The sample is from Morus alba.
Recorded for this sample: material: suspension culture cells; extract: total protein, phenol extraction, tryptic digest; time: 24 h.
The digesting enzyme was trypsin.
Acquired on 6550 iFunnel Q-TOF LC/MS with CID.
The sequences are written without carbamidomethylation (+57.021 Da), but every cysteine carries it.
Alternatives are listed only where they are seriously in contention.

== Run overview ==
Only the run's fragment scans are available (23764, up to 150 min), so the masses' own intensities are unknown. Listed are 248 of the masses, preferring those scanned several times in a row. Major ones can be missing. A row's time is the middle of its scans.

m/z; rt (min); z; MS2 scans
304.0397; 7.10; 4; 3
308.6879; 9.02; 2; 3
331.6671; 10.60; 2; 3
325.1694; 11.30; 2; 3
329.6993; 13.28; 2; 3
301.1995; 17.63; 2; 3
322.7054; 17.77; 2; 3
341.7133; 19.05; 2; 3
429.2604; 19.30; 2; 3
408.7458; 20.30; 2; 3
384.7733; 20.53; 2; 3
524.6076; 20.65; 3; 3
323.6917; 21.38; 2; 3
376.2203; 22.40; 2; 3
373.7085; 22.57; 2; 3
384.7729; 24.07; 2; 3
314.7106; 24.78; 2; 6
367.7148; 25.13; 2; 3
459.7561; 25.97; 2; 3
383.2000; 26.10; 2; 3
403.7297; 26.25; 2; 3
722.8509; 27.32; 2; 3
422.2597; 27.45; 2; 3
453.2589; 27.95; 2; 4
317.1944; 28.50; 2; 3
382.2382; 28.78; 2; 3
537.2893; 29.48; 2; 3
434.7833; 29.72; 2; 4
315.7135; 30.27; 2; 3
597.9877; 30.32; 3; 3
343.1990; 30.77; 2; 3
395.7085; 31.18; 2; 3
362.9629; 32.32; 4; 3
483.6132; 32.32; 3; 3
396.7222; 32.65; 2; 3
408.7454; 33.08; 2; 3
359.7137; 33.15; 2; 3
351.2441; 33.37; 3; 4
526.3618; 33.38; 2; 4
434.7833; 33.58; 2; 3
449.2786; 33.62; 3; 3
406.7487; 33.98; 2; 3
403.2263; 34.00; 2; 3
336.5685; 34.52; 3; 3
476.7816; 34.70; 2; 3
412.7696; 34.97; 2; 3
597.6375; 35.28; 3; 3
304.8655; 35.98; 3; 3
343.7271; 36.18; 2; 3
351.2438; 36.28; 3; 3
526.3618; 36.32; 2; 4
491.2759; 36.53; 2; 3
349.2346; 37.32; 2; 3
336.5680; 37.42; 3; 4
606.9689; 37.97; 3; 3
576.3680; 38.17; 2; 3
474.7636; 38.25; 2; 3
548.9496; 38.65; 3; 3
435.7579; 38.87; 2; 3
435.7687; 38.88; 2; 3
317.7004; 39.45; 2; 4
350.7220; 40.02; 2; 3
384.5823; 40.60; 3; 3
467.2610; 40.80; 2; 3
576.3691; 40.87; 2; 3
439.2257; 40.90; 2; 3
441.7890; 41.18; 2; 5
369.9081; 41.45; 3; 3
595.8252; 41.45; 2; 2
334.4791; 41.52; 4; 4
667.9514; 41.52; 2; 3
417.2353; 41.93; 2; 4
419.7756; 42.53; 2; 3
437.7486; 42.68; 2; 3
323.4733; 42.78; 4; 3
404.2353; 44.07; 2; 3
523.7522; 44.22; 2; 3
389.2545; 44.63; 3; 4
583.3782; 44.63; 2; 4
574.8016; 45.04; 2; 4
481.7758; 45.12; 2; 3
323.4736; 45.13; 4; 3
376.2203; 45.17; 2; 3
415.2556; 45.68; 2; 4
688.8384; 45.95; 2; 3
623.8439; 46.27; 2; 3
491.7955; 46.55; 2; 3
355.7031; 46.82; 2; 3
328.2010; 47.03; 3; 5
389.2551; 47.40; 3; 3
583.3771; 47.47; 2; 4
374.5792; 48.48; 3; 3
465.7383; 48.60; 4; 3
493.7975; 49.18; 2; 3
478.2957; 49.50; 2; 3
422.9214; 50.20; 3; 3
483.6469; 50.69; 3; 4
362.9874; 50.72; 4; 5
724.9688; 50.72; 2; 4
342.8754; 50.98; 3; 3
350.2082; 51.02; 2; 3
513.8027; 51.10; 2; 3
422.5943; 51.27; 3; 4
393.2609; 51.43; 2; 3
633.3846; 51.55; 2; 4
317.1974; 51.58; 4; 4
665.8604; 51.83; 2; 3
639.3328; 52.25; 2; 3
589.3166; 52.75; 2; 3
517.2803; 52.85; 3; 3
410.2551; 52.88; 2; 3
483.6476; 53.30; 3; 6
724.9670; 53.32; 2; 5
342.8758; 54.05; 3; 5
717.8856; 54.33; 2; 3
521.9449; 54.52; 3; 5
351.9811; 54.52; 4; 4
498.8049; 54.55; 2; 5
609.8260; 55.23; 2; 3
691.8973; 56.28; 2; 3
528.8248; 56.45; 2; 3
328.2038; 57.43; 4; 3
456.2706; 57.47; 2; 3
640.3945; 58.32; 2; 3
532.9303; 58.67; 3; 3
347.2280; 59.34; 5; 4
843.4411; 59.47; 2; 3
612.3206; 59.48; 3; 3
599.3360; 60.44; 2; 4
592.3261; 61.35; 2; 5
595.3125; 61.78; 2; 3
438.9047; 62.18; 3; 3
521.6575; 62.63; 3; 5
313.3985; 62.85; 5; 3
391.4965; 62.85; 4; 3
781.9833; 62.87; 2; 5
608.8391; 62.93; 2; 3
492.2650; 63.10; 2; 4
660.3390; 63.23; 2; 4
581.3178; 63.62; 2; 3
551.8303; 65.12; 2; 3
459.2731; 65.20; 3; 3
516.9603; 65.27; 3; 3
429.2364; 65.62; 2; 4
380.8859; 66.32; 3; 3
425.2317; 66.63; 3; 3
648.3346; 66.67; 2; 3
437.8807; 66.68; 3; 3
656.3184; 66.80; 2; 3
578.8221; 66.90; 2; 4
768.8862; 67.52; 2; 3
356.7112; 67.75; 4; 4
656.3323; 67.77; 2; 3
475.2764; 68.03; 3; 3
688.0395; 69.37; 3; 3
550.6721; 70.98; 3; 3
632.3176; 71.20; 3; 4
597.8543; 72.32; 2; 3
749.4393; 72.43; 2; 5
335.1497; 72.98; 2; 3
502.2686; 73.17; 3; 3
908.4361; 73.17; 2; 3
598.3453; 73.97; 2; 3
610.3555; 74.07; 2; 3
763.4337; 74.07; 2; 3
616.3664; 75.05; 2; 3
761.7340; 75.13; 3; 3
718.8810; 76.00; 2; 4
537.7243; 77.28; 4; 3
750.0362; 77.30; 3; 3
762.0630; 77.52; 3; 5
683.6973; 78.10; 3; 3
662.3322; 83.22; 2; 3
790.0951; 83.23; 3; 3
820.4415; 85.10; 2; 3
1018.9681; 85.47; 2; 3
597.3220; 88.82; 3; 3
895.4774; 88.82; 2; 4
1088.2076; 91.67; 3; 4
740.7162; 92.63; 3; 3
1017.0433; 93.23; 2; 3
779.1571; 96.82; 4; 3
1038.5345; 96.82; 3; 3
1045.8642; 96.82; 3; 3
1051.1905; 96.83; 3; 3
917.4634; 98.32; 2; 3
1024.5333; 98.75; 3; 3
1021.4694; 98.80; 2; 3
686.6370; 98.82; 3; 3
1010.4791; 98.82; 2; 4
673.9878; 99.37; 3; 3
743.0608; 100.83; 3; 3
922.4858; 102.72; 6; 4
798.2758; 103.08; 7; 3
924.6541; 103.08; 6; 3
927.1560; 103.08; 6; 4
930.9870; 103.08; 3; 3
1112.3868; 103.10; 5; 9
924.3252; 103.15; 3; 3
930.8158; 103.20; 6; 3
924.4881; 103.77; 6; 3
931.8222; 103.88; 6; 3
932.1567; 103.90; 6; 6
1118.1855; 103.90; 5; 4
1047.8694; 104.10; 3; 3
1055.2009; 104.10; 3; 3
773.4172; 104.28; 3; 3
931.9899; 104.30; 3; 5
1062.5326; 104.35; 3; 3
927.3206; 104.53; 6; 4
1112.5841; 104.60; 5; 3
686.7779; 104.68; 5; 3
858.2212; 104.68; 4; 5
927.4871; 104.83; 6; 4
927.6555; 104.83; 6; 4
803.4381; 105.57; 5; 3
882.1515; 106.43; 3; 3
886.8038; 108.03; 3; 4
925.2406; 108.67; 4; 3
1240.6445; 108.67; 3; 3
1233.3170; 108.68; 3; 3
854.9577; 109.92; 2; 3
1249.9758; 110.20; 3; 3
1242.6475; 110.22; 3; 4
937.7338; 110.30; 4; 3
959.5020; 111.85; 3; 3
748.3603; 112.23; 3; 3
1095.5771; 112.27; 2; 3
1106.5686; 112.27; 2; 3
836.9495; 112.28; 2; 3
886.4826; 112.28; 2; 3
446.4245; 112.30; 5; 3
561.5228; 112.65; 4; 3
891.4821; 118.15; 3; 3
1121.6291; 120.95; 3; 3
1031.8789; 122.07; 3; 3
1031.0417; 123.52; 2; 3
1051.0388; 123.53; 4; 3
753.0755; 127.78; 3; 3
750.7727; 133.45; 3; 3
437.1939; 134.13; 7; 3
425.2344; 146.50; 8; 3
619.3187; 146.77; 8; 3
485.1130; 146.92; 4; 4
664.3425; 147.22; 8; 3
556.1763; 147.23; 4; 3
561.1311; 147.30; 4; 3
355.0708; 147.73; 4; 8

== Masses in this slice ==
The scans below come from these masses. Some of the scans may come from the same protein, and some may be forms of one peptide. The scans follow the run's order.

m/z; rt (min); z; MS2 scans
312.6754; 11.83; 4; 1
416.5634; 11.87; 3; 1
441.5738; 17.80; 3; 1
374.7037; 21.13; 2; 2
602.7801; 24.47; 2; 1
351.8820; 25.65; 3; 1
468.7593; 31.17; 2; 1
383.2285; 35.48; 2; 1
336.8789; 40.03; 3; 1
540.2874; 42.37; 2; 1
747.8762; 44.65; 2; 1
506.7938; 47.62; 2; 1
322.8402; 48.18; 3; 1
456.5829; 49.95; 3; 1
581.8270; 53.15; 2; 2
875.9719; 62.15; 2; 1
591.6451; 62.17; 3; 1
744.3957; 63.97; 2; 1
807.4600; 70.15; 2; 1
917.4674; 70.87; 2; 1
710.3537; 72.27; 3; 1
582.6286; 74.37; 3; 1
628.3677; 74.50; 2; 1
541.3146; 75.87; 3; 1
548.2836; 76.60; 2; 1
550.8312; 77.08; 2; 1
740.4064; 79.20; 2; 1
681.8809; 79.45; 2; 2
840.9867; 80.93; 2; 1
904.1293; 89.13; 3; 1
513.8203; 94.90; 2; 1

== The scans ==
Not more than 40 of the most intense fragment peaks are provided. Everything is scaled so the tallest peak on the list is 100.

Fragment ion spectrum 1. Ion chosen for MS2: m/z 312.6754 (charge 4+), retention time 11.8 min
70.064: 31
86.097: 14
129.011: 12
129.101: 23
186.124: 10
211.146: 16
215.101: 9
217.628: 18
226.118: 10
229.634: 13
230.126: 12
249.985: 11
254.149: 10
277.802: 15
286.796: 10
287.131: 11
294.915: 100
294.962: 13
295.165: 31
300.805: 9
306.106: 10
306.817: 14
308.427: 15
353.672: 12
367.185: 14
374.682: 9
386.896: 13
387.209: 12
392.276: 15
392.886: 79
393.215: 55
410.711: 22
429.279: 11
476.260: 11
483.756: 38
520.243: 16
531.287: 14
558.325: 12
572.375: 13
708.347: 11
Explained peaks: 294.915 y11⁴⁺; 392.886 y11³⁺; 483.756 y9²⁺; 70.064 P immonium; 295.165 y11⁴⁺ 13C; 129.101 y1-H2O; 531.287 y10-H2O²⁺; 86.097 L/I immonium; 558.325 y5; 476.260 b5; 429.279 y4
Peptide matches:
- APLGHDVEGKPK | 0.90

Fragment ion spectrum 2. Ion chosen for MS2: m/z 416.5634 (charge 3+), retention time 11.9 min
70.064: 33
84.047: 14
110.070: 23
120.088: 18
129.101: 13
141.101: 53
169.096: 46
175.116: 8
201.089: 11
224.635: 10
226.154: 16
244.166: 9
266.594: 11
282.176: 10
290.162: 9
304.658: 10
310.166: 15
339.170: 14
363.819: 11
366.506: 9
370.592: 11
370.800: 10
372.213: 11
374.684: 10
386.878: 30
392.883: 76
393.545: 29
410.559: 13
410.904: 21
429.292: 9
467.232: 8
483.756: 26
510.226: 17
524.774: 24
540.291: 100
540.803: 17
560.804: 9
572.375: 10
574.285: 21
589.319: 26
Explained peaks: 540.291 y10²⁺; 392.883 y11³⁺; 141.101 a2; 169.096 b2; 70.064 P immonium; 483.756 y9²⁺; 110.070 H immonium; 226.154 y2-H2O; 129.101 y1-H2O; 410.559 p-H2O³⁺; 282.176 b3; 244.166 y2
Peptide matches:
- APLGHDVEGKPK | 0.90

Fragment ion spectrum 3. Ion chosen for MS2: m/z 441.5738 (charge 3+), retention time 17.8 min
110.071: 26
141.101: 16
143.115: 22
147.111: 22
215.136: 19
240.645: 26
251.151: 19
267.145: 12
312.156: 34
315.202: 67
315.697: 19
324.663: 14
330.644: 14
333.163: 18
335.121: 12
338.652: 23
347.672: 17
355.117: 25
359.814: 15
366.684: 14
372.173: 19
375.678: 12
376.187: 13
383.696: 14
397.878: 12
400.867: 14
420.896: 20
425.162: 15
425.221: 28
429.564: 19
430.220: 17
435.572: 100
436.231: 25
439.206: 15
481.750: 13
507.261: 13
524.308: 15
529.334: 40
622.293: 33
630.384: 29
Explained peaks: 435.572 p-H2O³⁺; 315.202 y3; 529.334 y5; 622.293 b5; 630.384 y6; 110.071 H immonium; 338.652 b6-NH3²⁺; 147.111 y1; 315.697 y6²⁺; 251.151 b2; 439.206 b8-H2O²⁺; 507.261 b4
Peptide matches:
- IHQQDATTIPAK | 0.99

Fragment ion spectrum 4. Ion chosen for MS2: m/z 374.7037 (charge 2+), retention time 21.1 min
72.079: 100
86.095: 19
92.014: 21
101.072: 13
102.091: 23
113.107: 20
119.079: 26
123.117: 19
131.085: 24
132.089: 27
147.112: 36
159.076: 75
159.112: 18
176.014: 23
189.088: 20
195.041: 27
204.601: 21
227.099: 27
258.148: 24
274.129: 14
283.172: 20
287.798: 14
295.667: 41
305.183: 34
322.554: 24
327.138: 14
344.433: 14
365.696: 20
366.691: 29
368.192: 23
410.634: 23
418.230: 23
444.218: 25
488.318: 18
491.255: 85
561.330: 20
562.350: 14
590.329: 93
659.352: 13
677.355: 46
Explained peaks: 72.079 V immonium; 590.329 y5; 491.255 y4; 159.076 b2; 677.355 y6; 295.667 y5²⁺; 147.112 y1; 305.183 y3; 444.218 b4; 258.148 b3; 365.696 p-H2O²⁺; 659.352 y6-H2O
Peptide matches:
- ASVWGTK | 0.90

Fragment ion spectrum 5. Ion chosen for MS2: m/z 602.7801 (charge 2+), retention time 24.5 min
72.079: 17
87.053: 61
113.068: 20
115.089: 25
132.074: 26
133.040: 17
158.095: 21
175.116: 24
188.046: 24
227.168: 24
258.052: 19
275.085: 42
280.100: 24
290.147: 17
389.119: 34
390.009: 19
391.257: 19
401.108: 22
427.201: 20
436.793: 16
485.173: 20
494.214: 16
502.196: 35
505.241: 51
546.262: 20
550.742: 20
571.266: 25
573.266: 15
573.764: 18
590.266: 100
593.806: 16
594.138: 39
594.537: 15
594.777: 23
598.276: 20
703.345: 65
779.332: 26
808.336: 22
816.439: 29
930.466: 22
Explained peaks: 590.266 y4; 703.345 y5; 87.053 a1; 275.085 b2; 502.196 b4; 389.119 b3; 816.439 y6; 175.116 y1; 930.466 y7; 158.095 y1-NH3; 427.201 y3; 598.276 b5-NH3; 485.173 b4-NH3; 258.052 b2-NH3; 290.147 y2; 133.040 C(cam) immonium
Peptide matches:
- NCNLLYHDR | 0.99

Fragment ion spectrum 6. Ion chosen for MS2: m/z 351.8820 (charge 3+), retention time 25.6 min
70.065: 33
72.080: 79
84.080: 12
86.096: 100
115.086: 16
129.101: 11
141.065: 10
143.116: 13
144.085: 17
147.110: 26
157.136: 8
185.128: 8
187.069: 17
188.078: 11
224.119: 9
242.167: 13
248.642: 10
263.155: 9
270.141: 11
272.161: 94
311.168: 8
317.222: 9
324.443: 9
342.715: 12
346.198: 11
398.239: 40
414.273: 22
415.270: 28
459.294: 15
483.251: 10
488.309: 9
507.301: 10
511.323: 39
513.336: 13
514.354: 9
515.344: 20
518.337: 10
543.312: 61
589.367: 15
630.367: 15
Explained peaks: 86.096 L/I immonium; 272.161 y5²⁺; 72.080 V immonium; 543.312 y5; 398.239 b4; 511.323 b5; 70.065 P immonium; 147.110 y1; 84.080 K-NH3 immonium; 129.101 y1-H2O; 263.155 y5-H2O²⁺; 317.222 y3
Peptide matches:
- KPATLPEVAK | 0.90

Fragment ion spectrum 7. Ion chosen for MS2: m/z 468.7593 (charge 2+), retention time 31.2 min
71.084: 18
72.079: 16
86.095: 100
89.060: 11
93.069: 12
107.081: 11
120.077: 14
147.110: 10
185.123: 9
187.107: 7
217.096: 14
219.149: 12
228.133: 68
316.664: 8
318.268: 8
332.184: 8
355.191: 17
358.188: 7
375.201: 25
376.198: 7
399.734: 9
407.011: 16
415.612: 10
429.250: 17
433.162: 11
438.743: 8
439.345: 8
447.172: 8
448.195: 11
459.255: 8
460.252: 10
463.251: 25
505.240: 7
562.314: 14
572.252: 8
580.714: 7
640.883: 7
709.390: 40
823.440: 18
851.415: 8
Explained peaks: 86.095 L/I immonium; 228.133 b2; 709.390 y6; 463.251 y4; 375.201 b3; 823.440 y7; 355.191 y6²⁺; 72.079 V immonium; 562.314 y5; 120.077 F immonium; 460.252 p-NH3²⁺; 147.110 y1; 187.107 VS internal
Peptide matches:
- INFVSTQK | 0.98

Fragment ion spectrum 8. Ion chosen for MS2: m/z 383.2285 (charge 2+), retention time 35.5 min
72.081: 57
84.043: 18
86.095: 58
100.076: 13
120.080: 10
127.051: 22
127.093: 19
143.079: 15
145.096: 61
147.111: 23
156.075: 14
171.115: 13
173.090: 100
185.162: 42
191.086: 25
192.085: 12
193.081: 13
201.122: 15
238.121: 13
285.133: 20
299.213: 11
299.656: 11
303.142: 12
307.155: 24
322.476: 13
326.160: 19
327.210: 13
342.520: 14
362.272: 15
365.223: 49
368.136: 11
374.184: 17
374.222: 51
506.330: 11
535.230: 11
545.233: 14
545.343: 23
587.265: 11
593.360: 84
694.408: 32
Explained peaks: 173.090 b2; 593.360 y5; 145.096 a2; 86.095 L/I immonium; 72.081 V immonium; 374.222 p-H2O²⁺; 694.408 y6; 147.111 y1; 201.122 SL internal; 506.330 y4; 120.080 F immonium
Peptide matches:
- ATSLVFK | 0.95

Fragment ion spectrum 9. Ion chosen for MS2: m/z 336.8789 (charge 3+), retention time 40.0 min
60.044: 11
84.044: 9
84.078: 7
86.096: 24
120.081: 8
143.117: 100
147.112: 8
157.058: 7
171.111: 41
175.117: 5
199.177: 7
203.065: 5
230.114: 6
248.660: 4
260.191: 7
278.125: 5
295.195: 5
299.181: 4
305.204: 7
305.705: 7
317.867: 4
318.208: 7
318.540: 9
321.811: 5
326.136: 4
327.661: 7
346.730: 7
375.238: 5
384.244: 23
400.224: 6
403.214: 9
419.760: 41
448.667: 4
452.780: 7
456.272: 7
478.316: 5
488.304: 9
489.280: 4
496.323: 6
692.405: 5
Explained peaks: 143.117 a2; 171.111 b2; 419.760 y8²⁺; 86.096 L/I immonium; 384.244 y7²⁺; 147.112 y1; 346.730 y6-H2O²⁺; 305.204 y5²⁺; 230.114 AGT internal; 496.323 y4; 400.224 b5; 375.238 y7-H2O²⁺; 317.867 y9³⁺
Peptide matches:
- GLAGTILVHK | 0.98

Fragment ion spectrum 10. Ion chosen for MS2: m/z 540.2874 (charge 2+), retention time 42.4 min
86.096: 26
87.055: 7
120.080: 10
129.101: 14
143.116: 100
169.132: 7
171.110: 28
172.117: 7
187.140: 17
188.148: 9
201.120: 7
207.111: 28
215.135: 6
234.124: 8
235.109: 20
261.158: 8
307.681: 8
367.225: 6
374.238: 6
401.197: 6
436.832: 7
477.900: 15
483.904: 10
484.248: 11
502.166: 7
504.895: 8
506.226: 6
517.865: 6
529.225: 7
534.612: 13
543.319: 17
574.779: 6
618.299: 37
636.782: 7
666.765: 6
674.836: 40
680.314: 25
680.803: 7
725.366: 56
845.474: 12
Explained peaks: 207.111 a2; 86.096 L/I immonium; 235.109 b2; 129.101 y1-H2O; 845.474 y8; 120.080 F immonium; 261.158 y2; 87.055 N immonium; 374.238 y3
Peptide matches:
- SFADSVVINK | 0.90

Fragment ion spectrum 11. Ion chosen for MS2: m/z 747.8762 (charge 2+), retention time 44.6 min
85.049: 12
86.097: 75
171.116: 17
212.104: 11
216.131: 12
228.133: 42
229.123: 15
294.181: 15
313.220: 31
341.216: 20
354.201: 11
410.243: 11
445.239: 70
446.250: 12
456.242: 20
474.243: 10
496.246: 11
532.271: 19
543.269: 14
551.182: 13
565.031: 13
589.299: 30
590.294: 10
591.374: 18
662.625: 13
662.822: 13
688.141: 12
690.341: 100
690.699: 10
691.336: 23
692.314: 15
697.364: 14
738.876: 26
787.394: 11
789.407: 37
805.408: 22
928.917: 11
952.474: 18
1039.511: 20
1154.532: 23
Explained peaks: 690.341 y7; 86.097 L/I immonium; 445.239 y4; 228.133 b3; 789.407 y8; 589.299 y6; 738.876 p-H2O²⁺; 691.336 y14²⁺; 1154.532 y11; 805.408 b8; 341.216 b4; 456.242 b5; 1039.511 y10; 532.271 y5; 952.474 y9; 543.269 b6; 662.822 y13²⁺; 216.131 y2-H2O; 787.394 b8-H2O; 212.104 PN internal
Peptide matches:
- LGGLDSYVTGSPNSK | 0.99

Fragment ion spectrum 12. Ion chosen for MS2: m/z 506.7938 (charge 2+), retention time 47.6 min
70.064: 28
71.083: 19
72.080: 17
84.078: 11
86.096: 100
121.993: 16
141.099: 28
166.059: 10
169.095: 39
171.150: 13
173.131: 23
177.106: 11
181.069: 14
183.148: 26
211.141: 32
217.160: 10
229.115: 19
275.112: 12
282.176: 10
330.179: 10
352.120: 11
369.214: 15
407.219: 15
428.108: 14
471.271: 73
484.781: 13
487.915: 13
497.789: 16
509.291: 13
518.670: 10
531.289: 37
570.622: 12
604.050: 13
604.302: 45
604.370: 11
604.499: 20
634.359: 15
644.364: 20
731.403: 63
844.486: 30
Explained peaks: 86.096 L/I immonium; 471.271 y8²⁺; 731.403 y6; 169.095 b2; 531.289 y4; 211.141 PI internal; 844.486 y7; 70.064 P immonium; 141.099 a2; 183.148 PI-CO internal; 644.364 y5; 497.789 p-H2O²⁺; 369.214 b4; 282.176 b3
Peptide matches:
- APISIDLQR | 0.99

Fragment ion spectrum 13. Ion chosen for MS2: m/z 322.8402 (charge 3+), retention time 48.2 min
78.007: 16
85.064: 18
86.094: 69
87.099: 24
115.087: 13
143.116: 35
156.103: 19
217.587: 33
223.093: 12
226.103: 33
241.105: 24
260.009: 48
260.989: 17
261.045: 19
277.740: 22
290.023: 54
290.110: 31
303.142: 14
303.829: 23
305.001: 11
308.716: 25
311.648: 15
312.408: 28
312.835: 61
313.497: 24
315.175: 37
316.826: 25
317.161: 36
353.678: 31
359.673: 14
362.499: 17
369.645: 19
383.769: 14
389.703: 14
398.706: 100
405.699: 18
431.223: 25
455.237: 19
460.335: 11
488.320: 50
Explained peaks: none
Peptide matches: no reliable match

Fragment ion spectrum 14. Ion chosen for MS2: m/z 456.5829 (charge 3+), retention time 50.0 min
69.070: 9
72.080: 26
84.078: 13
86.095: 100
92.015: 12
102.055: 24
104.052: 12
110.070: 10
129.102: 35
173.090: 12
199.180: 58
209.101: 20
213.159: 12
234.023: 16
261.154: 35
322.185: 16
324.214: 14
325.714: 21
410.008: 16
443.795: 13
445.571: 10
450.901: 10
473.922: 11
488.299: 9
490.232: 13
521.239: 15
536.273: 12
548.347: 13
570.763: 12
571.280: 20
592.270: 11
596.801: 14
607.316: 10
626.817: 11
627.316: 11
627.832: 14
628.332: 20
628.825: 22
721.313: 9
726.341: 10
Explained peaks: 86.095 L/I immonium; 199.180 a2; 129.102 y1-H2O; 261.154 y2; 72.080 V immonium; 102.055 E immonium; 628.332 y11²⁺ 13C; 209.101 AH internal; 571.280 y10²⁺; 322.185 LAH internal; 521.239 y4; 324.214 b6²⁺; 627.832 y11²⁺; 548.347 b5; 104.052 M immonium; 213.159 LV internal; 592.270 y5; 110.070 H immonium; 450.901 p-NH3³⁺; 721.313 y6
Peptide matches:
- LLAHLVEAEMNK | 0.99

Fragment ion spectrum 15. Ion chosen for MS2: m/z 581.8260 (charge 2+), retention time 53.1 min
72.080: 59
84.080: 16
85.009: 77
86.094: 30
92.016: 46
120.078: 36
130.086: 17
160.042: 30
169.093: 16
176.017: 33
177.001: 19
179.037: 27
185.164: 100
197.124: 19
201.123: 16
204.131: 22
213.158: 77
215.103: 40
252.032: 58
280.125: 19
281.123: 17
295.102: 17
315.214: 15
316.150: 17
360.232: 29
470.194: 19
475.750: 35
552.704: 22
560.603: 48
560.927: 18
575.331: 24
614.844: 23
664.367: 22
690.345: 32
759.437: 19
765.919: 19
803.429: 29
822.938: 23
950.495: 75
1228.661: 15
Explained peaks: 185.164 a2; 213.158 b2; 950.495 y9; 72.080 V immonium; 120.078 F immonium; 475.750 y9²⁺; 690.345 y7; 86.094 L/I immonium; 360.232 b3; 803.429 y8; 204.131 y2; 130.086 y1-NH3; 84.080 K-NH3 immonium
Peptide matches:
- LVFLGDQSVGK | 0.60

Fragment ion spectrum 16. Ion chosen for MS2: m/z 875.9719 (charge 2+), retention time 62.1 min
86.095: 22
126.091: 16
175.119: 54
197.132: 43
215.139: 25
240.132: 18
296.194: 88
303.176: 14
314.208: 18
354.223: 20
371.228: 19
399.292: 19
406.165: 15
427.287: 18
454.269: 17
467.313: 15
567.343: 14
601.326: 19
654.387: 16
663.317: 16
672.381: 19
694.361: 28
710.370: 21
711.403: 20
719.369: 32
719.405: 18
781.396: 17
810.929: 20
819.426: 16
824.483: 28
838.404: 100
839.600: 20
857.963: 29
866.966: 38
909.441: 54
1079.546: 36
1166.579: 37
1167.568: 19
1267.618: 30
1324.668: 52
Explained peaks: 838.404 y7; 296.194 b3-H2O; 909.441 y8; 175.119 y1; 1324.668 y13; 197.132 b2-H2O; 866.966 p-H2O²⁺; 1166.579 y11; 1079.546 y10; 719.369 y14²⁺; 1267.618 y12; 694.361 y5; 824.483 b9-H2O; 215.139 b2; 86.095 L/I immonium; 710.370 y14-H2O²⁺; 711.403 b8-H2O; 672.381 b7; 371.228 TVLG internal; 427.287 b4; 314.208 b3; 819.426 y16²⁺; 654.387 b7-H2O; 303.176 y2; 567.343 b6-H2O
Peptide matches:
- ITVLGTSGLAGSYVEQR | 0.99

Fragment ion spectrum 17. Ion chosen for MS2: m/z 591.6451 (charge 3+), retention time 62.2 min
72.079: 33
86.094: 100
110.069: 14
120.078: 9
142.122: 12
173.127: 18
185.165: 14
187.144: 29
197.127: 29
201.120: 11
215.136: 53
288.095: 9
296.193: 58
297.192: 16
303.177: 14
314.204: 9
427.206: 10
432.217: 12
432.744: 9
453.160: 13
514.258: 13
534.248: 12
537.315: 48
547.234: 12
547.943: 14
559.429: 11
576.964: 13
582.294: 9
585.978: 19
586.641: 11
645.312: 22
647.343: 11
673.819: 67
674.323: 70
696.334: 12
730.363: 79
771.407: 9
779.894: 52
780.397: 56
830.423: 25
Explained peaks: 86.094 L/I immonium; 730.363 y14²⁺; 674.323 y13²⁺ 13C; 673.819 y13²⁺; 296.193 b3-H2O; 780.397 y15²⁺ 13C; 215.136 b2; 779.894 y15²⁺; 72.079 V immonium; 187.144 a2; 197.127 b2-H2O; 830.423 y16²⁺; 645.312 y12²⁺; 585.978 p-NH3³⁺; 303.177 y2; 314.204 b3
Peptide matches:
- ITVLGTSGLAGSYVEQR with a sodium ion in place of a proton (+21.982 Da) (unlocalised) | 0.30

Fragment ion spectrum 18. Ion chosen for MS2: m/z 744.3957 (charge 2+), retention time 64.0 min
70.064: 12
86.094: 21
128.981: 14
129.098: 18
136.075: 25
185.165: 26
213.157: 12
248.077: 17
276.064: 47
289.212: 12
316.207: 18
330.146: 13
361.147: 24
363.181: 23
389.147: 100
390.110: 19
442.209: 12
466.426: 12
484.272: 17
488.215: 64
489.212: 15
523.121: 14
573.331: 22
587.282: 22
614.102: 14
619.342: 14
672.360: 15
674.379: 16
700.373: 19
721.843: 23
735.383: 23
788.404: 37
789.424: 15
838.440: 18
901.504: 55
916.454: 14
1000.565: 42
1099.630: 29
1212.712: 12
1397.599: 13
Explained peaks: none
Peptide matches: unidentified

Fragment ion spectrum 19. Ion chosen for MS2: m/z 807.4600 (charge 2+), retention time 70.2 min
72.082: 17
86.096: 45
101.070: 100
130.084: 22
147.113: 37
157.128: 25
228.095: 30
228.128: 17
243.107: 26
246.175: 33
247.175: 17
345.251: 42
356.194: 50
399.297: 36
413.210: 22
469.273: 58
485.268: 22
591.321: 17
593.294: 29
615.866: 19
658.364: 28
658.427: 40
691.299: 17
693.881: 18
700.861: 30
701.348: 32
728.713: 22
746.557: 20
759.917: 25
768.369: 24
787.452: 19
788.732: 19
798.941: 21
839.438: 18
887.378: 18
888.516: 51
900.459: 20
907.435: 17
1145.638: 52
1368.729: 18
Explained peaks: 101.070 Q immonium; 469.273 b4; 1145.638 y11; 888.516 y8; 356.194 b3; 86.096 L/I immonium; 345.251 y3; 147.113 y1; 413.210 NQIG internal; 130.084 y1-NH3; 798.941 p-NH3²⁺; 787.452 y7; 1368.729 b13; 72.082 V immonium
Peptide matches:
- INQIGTVTEAIEVVK | 0.99

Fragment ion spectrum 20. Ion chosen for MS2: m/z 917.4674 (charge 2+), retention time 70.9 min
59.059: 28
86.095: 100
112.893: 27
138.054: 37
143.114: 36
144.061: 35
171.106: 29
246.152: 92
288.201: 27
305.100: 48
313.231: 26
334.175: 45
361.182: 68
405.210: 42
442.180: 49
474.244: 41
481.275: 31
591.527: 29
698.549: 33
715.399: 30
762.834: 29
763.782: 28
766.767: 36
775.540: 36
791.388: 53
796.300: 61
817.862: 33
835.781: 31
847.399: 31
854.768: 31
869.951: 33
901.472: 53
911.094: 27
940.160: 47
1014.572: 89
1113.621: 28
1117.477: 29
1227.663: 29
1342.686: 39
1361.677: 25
Explained peaks: 86.095 L/I immonium; 246.152 y2; 361.182 y3; 901.472 y8; 334.175 b3; 405.210 b4; 1342.686 y12; 715.399 y6; 1227.663 y11; 1113.621 y10
Peptide matches:
- YGLASDNVIDAQLIDAR | 0.99

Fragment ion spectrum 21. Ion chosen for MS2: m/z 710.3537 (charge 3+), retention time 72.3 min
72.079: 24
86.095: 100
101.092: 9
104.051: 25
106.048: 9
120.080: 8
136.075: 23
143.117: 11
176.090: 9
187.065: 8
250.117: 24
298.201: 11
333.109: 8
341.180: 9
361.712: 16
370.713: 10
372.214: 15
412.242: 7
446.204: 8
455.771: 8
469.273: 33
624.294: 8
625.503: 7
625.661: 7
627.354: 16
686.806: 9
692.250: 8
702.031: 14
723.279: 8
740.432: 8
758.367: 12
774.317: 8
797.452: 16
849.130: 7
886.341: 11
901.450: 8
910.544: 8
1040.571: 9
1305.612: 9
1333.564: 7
Explained peaks: 86.095 L/I immonium; 469.273 y4; 250.117 a2; 136.075 Y immonium; 361.712 y7-H2O²⁺; 797.452 y8; 627.354 y6; 370.713 y7²⁺; 455.771 y9²⁺; 910.544 y9; 740.432 y7
Peptide matches:
- NYLDAQYYGEIGIGTPPQK isolated at M+2 | 0.80
- N(+0.98)YLDAQYYGEIGIGTPPQK isolated at M+1 | 0.05
Either deamidation, or the instrument picked a heavier isotope.

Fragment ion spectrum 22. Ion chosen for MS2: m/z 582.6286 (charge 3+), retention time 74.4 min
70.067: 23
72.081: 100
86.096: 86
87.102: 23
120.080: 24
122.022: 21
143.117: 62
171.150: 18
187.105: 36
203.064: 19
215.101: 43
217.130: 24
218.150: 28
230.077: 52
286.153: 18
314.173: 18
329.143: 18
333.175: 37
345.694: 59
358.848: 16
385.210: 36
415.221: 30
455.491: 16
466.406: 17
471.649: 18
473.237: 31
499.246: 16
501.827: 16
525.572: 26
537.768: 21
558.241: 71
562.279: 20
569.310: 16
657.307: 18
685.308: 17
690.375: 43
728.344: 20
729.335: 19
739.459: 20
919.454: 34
Explained peaks: 72.081 V immonium; 86.096 L/I immonium; 558.241 b5; 345.694 y6²⁺; 230.077 ND internal; 690.375 y6; 215.101 DV internal; 333.175 y3; 385.210 DVVA internal; 919.454 y8; 473.237 DPFI internal; 218.150 y2; 120.080 F immonium; 70.067 P immonium; 728.344 b7; 203.064 a2; 329.143 VND internal; 657.307 b6
Peptide matches:
- DDIDVVAVNDPFIDAK | 0.90

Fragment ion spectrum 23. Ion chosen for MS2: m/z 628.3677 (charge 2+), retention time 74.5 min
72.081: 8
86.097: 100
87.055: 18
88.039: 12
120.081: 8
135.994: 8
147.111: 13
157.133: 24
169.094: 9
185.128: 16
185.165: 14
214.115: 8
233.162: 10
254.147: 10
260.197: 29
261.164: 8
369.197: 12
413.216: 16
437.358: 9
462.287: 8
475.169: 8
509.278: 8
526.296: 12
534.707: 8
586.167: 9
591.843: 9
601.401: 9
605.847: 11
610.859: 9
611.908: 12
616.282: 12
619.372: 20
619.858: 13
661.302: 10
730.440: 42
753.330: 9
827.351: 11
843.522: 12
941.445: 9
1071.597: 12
Explained peaks: 86.097 L/I immonium; 730.440 y6; 260.197 y2; 157.133 a2; 619.372 p-H2O²⁺; 87.055 N immonium; 185.128 b2; 413.216 b4; 619.858 p-NH3²⁺; 147.111 y1; 1071.597 y9; 526.296 b5; 88.039 D immonium; 843.522 y7; 601.401 y5; 753.330 b7-NH3; 509.278 b5-NH3
Peptide matches:
- LANNLEDLILK | 0.99

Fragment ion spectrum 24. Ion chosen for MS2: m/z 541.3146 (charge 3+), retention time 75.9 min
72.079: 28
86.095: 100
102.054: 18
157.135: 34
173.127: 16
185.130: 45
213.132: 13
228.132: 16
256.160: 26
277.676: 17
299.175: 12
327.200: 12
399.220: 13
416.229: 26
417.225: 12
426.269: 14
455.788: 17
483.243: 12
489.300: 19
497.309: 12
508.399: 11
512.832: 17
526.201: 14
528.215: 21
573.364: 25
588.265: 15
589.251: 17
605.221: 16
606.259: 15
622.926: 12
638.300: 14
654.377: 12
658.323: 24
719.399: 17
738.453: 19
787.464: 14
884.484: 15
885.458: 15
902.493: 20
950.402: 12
Explained peaks: 86.095 L/I immonium; 185.130 b2; 157.135 a2; 72.079 V immonium; 256.160 b3; 416.229 y4; 658.323 y6; 738.453 b8; 719.399 y14²⁺; 228.132 VQ internal; 884.484 y8; 426.269 b5; 327.200 b4
Peptide matches:
- ALAAVQALLLNQGPSR | 0.90

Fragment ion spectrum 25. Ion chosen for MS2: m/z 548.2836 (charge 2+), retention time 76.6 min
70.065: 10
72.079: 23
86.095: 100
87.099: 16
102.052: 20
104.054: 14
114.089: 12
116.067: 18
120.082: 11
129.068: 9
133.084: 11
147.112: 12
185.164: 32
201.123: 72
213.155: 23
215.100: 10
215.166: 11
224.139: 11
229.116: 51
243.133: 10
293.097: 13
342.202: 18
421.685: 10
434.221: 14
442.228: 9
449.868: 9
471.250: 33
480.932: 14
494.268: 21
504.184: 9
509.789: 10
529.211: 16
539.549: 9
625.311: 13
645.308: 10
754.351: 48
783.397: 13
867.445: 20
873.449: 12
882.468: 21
Explained peaks: 86.095 L/I immonium; 201.123 a2; 229.116 b2; 754.351 y6; 471.250 b4; 494.268 y4; 867.445 y7; 342.202 b3; 87.099 L/I immonium 13C; 104.054 M immonium; 434.221 y7²⁺; 625.311 y5; 120.082 F immonium; 243.133 IE internal
Peptide matches:
- DLIEMFTAR | 0.45

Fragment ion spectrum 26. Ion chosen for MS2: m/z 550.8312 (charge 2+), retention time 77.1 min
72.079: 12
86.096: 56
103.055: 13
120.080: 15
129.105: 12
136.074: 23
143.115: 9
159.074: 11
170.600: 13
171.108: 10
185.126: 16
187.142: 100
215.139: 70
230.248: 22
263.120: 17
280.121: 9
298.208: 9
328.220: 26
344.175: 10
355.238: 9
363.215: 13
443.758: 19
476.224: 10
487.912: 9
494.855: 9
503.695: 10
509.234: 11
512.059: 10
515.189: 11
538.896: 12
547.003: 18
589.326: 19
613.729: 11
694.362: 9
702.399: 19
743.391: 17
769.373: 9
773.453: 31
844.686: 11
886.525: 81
Explained peaks: 187.142 a2; 886.525 y8; 215.139 b2; 86.096 L/I immonium; 773.453 y7; 328.220 b3; 702.399 y6; 589.326 y5; 443.758 y8²⁺
Peptide matches:
- TLLALIEEAK | 0.90

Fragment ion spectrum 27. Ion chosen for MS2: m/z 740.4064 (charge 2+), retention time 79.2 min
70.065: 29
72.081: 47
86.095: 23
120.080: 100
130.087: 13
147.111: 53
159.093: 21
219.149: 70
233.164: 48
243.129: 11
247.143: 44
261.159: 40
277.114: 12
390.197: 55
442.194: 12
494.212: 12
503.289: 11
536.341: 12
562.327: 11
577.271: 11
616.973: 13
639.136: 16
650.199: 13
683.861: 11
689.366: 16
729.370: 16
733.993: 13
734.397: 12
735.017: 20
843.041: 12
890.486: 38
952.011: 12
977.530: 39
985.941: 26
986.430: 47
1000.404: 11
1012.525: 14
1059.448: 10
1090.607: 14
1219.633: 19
Explained peaks: 120.080 F immonium; 390.197 b3; 147.111 y1; 233.164 a2; 261.159 b2; 977.530 y8; 890.486 y7; 70.065 P immonium; 86.095 L/I immonium; 1219.633 y10; 1090.607 y9; 130.087 y1-NH3; 536.341 y4; 277.114 FE internal; 442.194 SPQE internal; 503.289 b4; 683.861 y11²⁺
Peptide matches:
- IFELSPQEYILK | 0.99

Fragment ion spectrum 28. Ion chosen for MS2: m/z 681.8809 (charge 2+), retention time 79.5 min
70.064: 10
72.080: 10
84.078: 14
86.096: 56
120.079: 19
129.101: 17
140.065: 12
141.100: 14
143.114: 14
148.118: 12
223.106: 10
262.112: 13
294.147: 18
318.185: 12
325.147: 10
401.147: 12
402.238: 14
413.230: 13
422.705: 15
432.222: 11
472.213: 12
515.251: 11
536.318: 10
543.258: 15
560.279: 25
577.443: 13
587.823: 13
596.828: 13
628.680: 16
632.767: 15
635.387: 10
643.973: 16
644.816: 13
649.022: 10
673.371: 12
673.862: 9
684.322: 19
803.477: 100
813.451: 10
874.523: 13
Explained peaks: 803.477 y7; 86.096 L/I immonium; 560.279 b6; 120.079 F immonium; 543.258 b6-NH3; 402.238 y7²⁺; 596.828 y11²⁺; 587.823 y11-H2O²⁺; 874.523 y8; 673.371 p-NH3²⁺; 472.213 b5-NH3; 318.185 b3; 432.222 b4; 70.064 P immonium; 635.387 y5; 72.080 V immonium; 536.318 y4
Peptide matches:
- GLFNGAPAVITFR | 0.99

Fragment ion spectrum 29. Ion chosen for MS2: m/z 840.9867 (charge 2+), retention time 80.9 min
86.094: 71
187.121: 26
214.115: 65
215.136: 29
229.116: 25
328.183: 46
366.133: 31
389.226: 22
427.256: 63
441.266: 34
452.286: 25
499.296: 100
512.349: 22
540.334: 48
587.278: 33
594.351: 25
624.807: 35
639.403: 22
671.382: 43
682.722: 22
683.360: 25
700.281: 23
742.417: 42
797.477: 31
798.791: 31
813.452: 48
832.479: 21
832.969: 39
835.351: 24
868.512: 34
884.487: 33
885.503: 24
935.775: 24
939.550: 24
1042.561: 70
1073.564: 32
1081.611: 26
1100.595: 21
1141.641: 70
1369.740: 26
Explained peaks: 499.296 y5; 86.094 L/I immonium; 1042.561 y12; 1141.641 y13; 427.256 b4; 540.334 b5; 813.452 y9; 328.183 LVD internal; 671.382 y7; 742.417 y8; 441.266 LVDI internal; 868.512 b9; 884.487 y10; 797.477 b8; 1369.740 y15; 1081.611 b12; 229.116 DI internal; 939.550 b10; 639.403 b6; 832.479 p-NH3²⁺
Peptide matches:
- VLVDIVSAAAAATPGLGR | 0.99

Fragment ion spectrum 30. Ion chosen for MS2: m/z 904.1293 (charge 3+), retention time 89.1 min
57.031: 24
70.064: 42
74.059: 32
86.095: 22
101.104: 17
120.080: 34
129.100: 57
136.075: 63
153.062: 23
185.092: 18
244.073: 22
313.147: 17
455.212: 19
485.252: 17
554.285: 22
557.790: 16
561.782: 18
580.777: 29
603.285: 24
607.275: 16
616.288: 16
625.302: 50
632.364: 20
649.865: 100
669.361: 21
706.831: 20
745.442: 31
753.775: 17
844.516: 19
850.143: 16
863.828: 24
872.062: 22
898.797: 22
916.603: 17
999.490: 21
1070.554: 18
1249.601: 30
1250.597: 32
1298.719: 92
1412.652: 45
Explained peaks: 649.865 y12²⁺; 1298.719 y12; 136.075 Y immonium; 625.302 b12²⁺; 1412.652 b13; 70.064 P immonium; 120.080 F immonium; 74.059 y1²⁺; 1250.597 b12 13C; 745.442 y7; 1249.601 b12; 580.777 b11-H2O²⁺; 86.095 L/I immonium; 554.285 PDEIV internal; 669.361 b7; 632.364 y6; 706.831 b13²⁺; 844.516 y8; 455.212 PDEI internal; 185.092 PS internal; 616.288 b12-H2O²⁺
Peptide matches:
- KGGPSLEFTCTAYPDEIVIDSLAVK | 0.90

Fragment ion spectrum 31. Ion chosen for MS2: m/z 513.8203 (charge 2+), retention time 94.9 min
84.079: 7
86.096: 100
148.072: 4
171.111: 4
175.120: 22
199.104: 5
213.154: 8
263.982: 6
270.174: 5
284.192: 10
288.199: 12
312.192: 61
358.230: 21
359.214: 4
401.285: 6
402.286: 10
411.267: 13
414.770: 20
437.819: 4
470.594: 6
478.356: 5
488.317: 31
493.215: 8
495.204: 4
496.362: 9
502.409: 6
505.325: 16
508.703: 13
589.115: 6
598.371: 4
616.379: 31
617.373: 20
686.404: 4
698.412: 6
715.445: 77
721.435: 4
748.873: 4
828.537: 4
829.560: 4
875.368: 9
Explained peaks: 86.096 L/I immonium; 715.445 y6; 312.192 b3; 488.317 y4; 616.379 y5; 175.120 y1; 358.230 y6²⁺; 414.770 y7²⁺; 411.267 b4; 288.199 y2; 284.192 a3; 698.412 y6-NH3; 401.285 y3; 828.537 y7; 598.371 y5-H2O; 171.111 a2; 721.435 b7-H2O
Peptide matches:
- (+27.99)-GLIVQSLLR | 0.90

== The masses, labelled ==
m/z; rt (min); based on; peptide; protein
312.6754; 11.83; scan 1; APLGHDVEGKPK; NADH-cytochrome b5 reductase (W9QFK6)
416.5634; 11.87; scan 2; APLGHDVEGKPK; NADH-cytochrome b5 reductase (W9QFK6)
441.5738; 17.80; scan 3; IHQQDATTIPAK; Aspartic proteinase nepenthesin-2 (W9S7C8)
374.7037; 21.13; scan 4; ASVWGTK; DA protein (A0A6C0TJ96)
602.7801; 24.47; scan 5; NCNLLYHDR; Formate dehydrogenase, mitochondrial (W9SX88)
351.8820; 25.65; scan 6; KPATLPEVAK; DUF4057 domain-containing protein (W9S3B2)
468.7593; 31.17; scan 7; INFVSTQK; NADH dehydrogenase [ubiquinone] iron-sulfur protein 4, mitochondrial (W9RS61)
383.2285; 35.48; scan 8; ATSLVFK; dynamin GTPase (W9SHM5)
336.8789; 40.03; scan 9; GLAGTILVHK; Putative 3,4-dihydroxy-2-butanone kinase (W9R970)
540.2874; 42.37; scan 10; SFADSVVINK; glycerophosphodiester phosphodiesterase (W9S0F2)
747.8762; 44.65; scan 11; LGGLDSYVTGSPNSK; Dienelactone hydrolase domain-containing protein (W9RU12)
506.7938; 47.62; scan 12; APISIDLQR; dynamin GTPase (W9SHM5)
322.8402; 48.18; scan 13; unassigned; -
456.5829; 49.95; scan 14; LLAHLVEAEMNK; PFP-ALPHA
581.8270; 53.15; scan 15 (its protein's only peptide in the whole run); LVFLGDQSVGK (uncertain); Ras-related protein (W9QNC0), if the peptide is right (rests on one peptide)
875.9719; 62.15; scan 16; ITVLGTSGLAGSYVEQR; Succinate dehydrogenase subunit 5 (W9QQ76)
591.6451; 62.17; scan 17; ITVLGTSGLAGSYVEQR with a sodium ion in place of a proton (+21.982 Da); the site is not settled (only a guess); Succinate dehydrogenase subunit 5 (W9QQ76), if the peptide is right
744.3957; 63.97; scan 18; unassigned; -
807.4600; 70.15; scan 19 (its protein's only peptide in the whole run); INQIGTVTEAIEVVK; phosphopyruvate hydratase (W9SDX6) (rests on one peptide)
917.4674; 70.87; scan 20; YGLASDNVIDAQLIDAR; DA protein (A0A6C0TJ96)
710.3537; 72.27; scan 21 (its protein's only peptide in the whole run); NYLDAQYYGEIGIGTPPQK isolated at M+2 (uncertain); Aspartic proteinase (W9R9F0) (rests on one peptide)
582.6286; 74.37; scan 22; DDIDVVAVNDPFIDAK; Glyceraldehyde-3-phosphate dehydrogenase (W9R0D7)
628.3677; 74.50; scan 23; LANNLEDLILK; Putative aminotransferase y4uB (W9RF04)
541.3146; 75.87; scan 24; ALAAVQALLLNQGPSR; dynamin GTPase (W9SHM5)
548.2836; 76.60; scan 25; DLIEMFTAR (only a guess); Putative aminotransferase y4uB (W9RF04), if the peptide is right
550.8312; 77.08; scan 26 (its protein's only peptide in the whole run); TLLALIEEAK; Small ribosomal subunit protein mS35 mitochondrial conserved domain-containing protein (W9S469) (rests on one peptide)
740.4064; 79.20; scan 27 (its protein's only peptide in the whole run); IFELSPQEYILK; Aspartic proteinase (W9R9F0) (rests on one peptide)
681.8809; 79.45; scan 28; GLFNGAPAVITFR; Translocon-associated protein subunit beta (W9R8U7)
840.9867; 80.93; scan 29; VLVDIVSAAAAATPGLGR; dynamin GTPase (W9SHM5)
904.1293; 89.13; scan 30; KGGPSLEFTCTAYPDEIVIDSLAVK; Mitochondrial glycoprotein (W9S1Z5)
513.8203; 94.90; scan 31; (+27.99)-GLIVQSLLR; V-type proton ATPase subunit E (W9RQ18)

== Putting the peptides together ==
- Scans 4 and 20: 2 peptides of DA protein (A0A6C0TJ96, Morus alba). These scans cover residues 199-215 and 506-512 of its 550 residues.
- Scans 8, 12, 24 and 29: 4 peptides of dynamin GTPase (L484_012638, W9SHM5, Morus notabilis). These scans cover residues 75-83, 216-231, 438-455 and 655-661 of its 925 residues.
- Scans 21 and 27: 2 peptides of Aspartic proteinase (L484_014182, W9R9F0, Morus notabilis). These scans cover residues 84-102 and 449-460 of its 513 residues.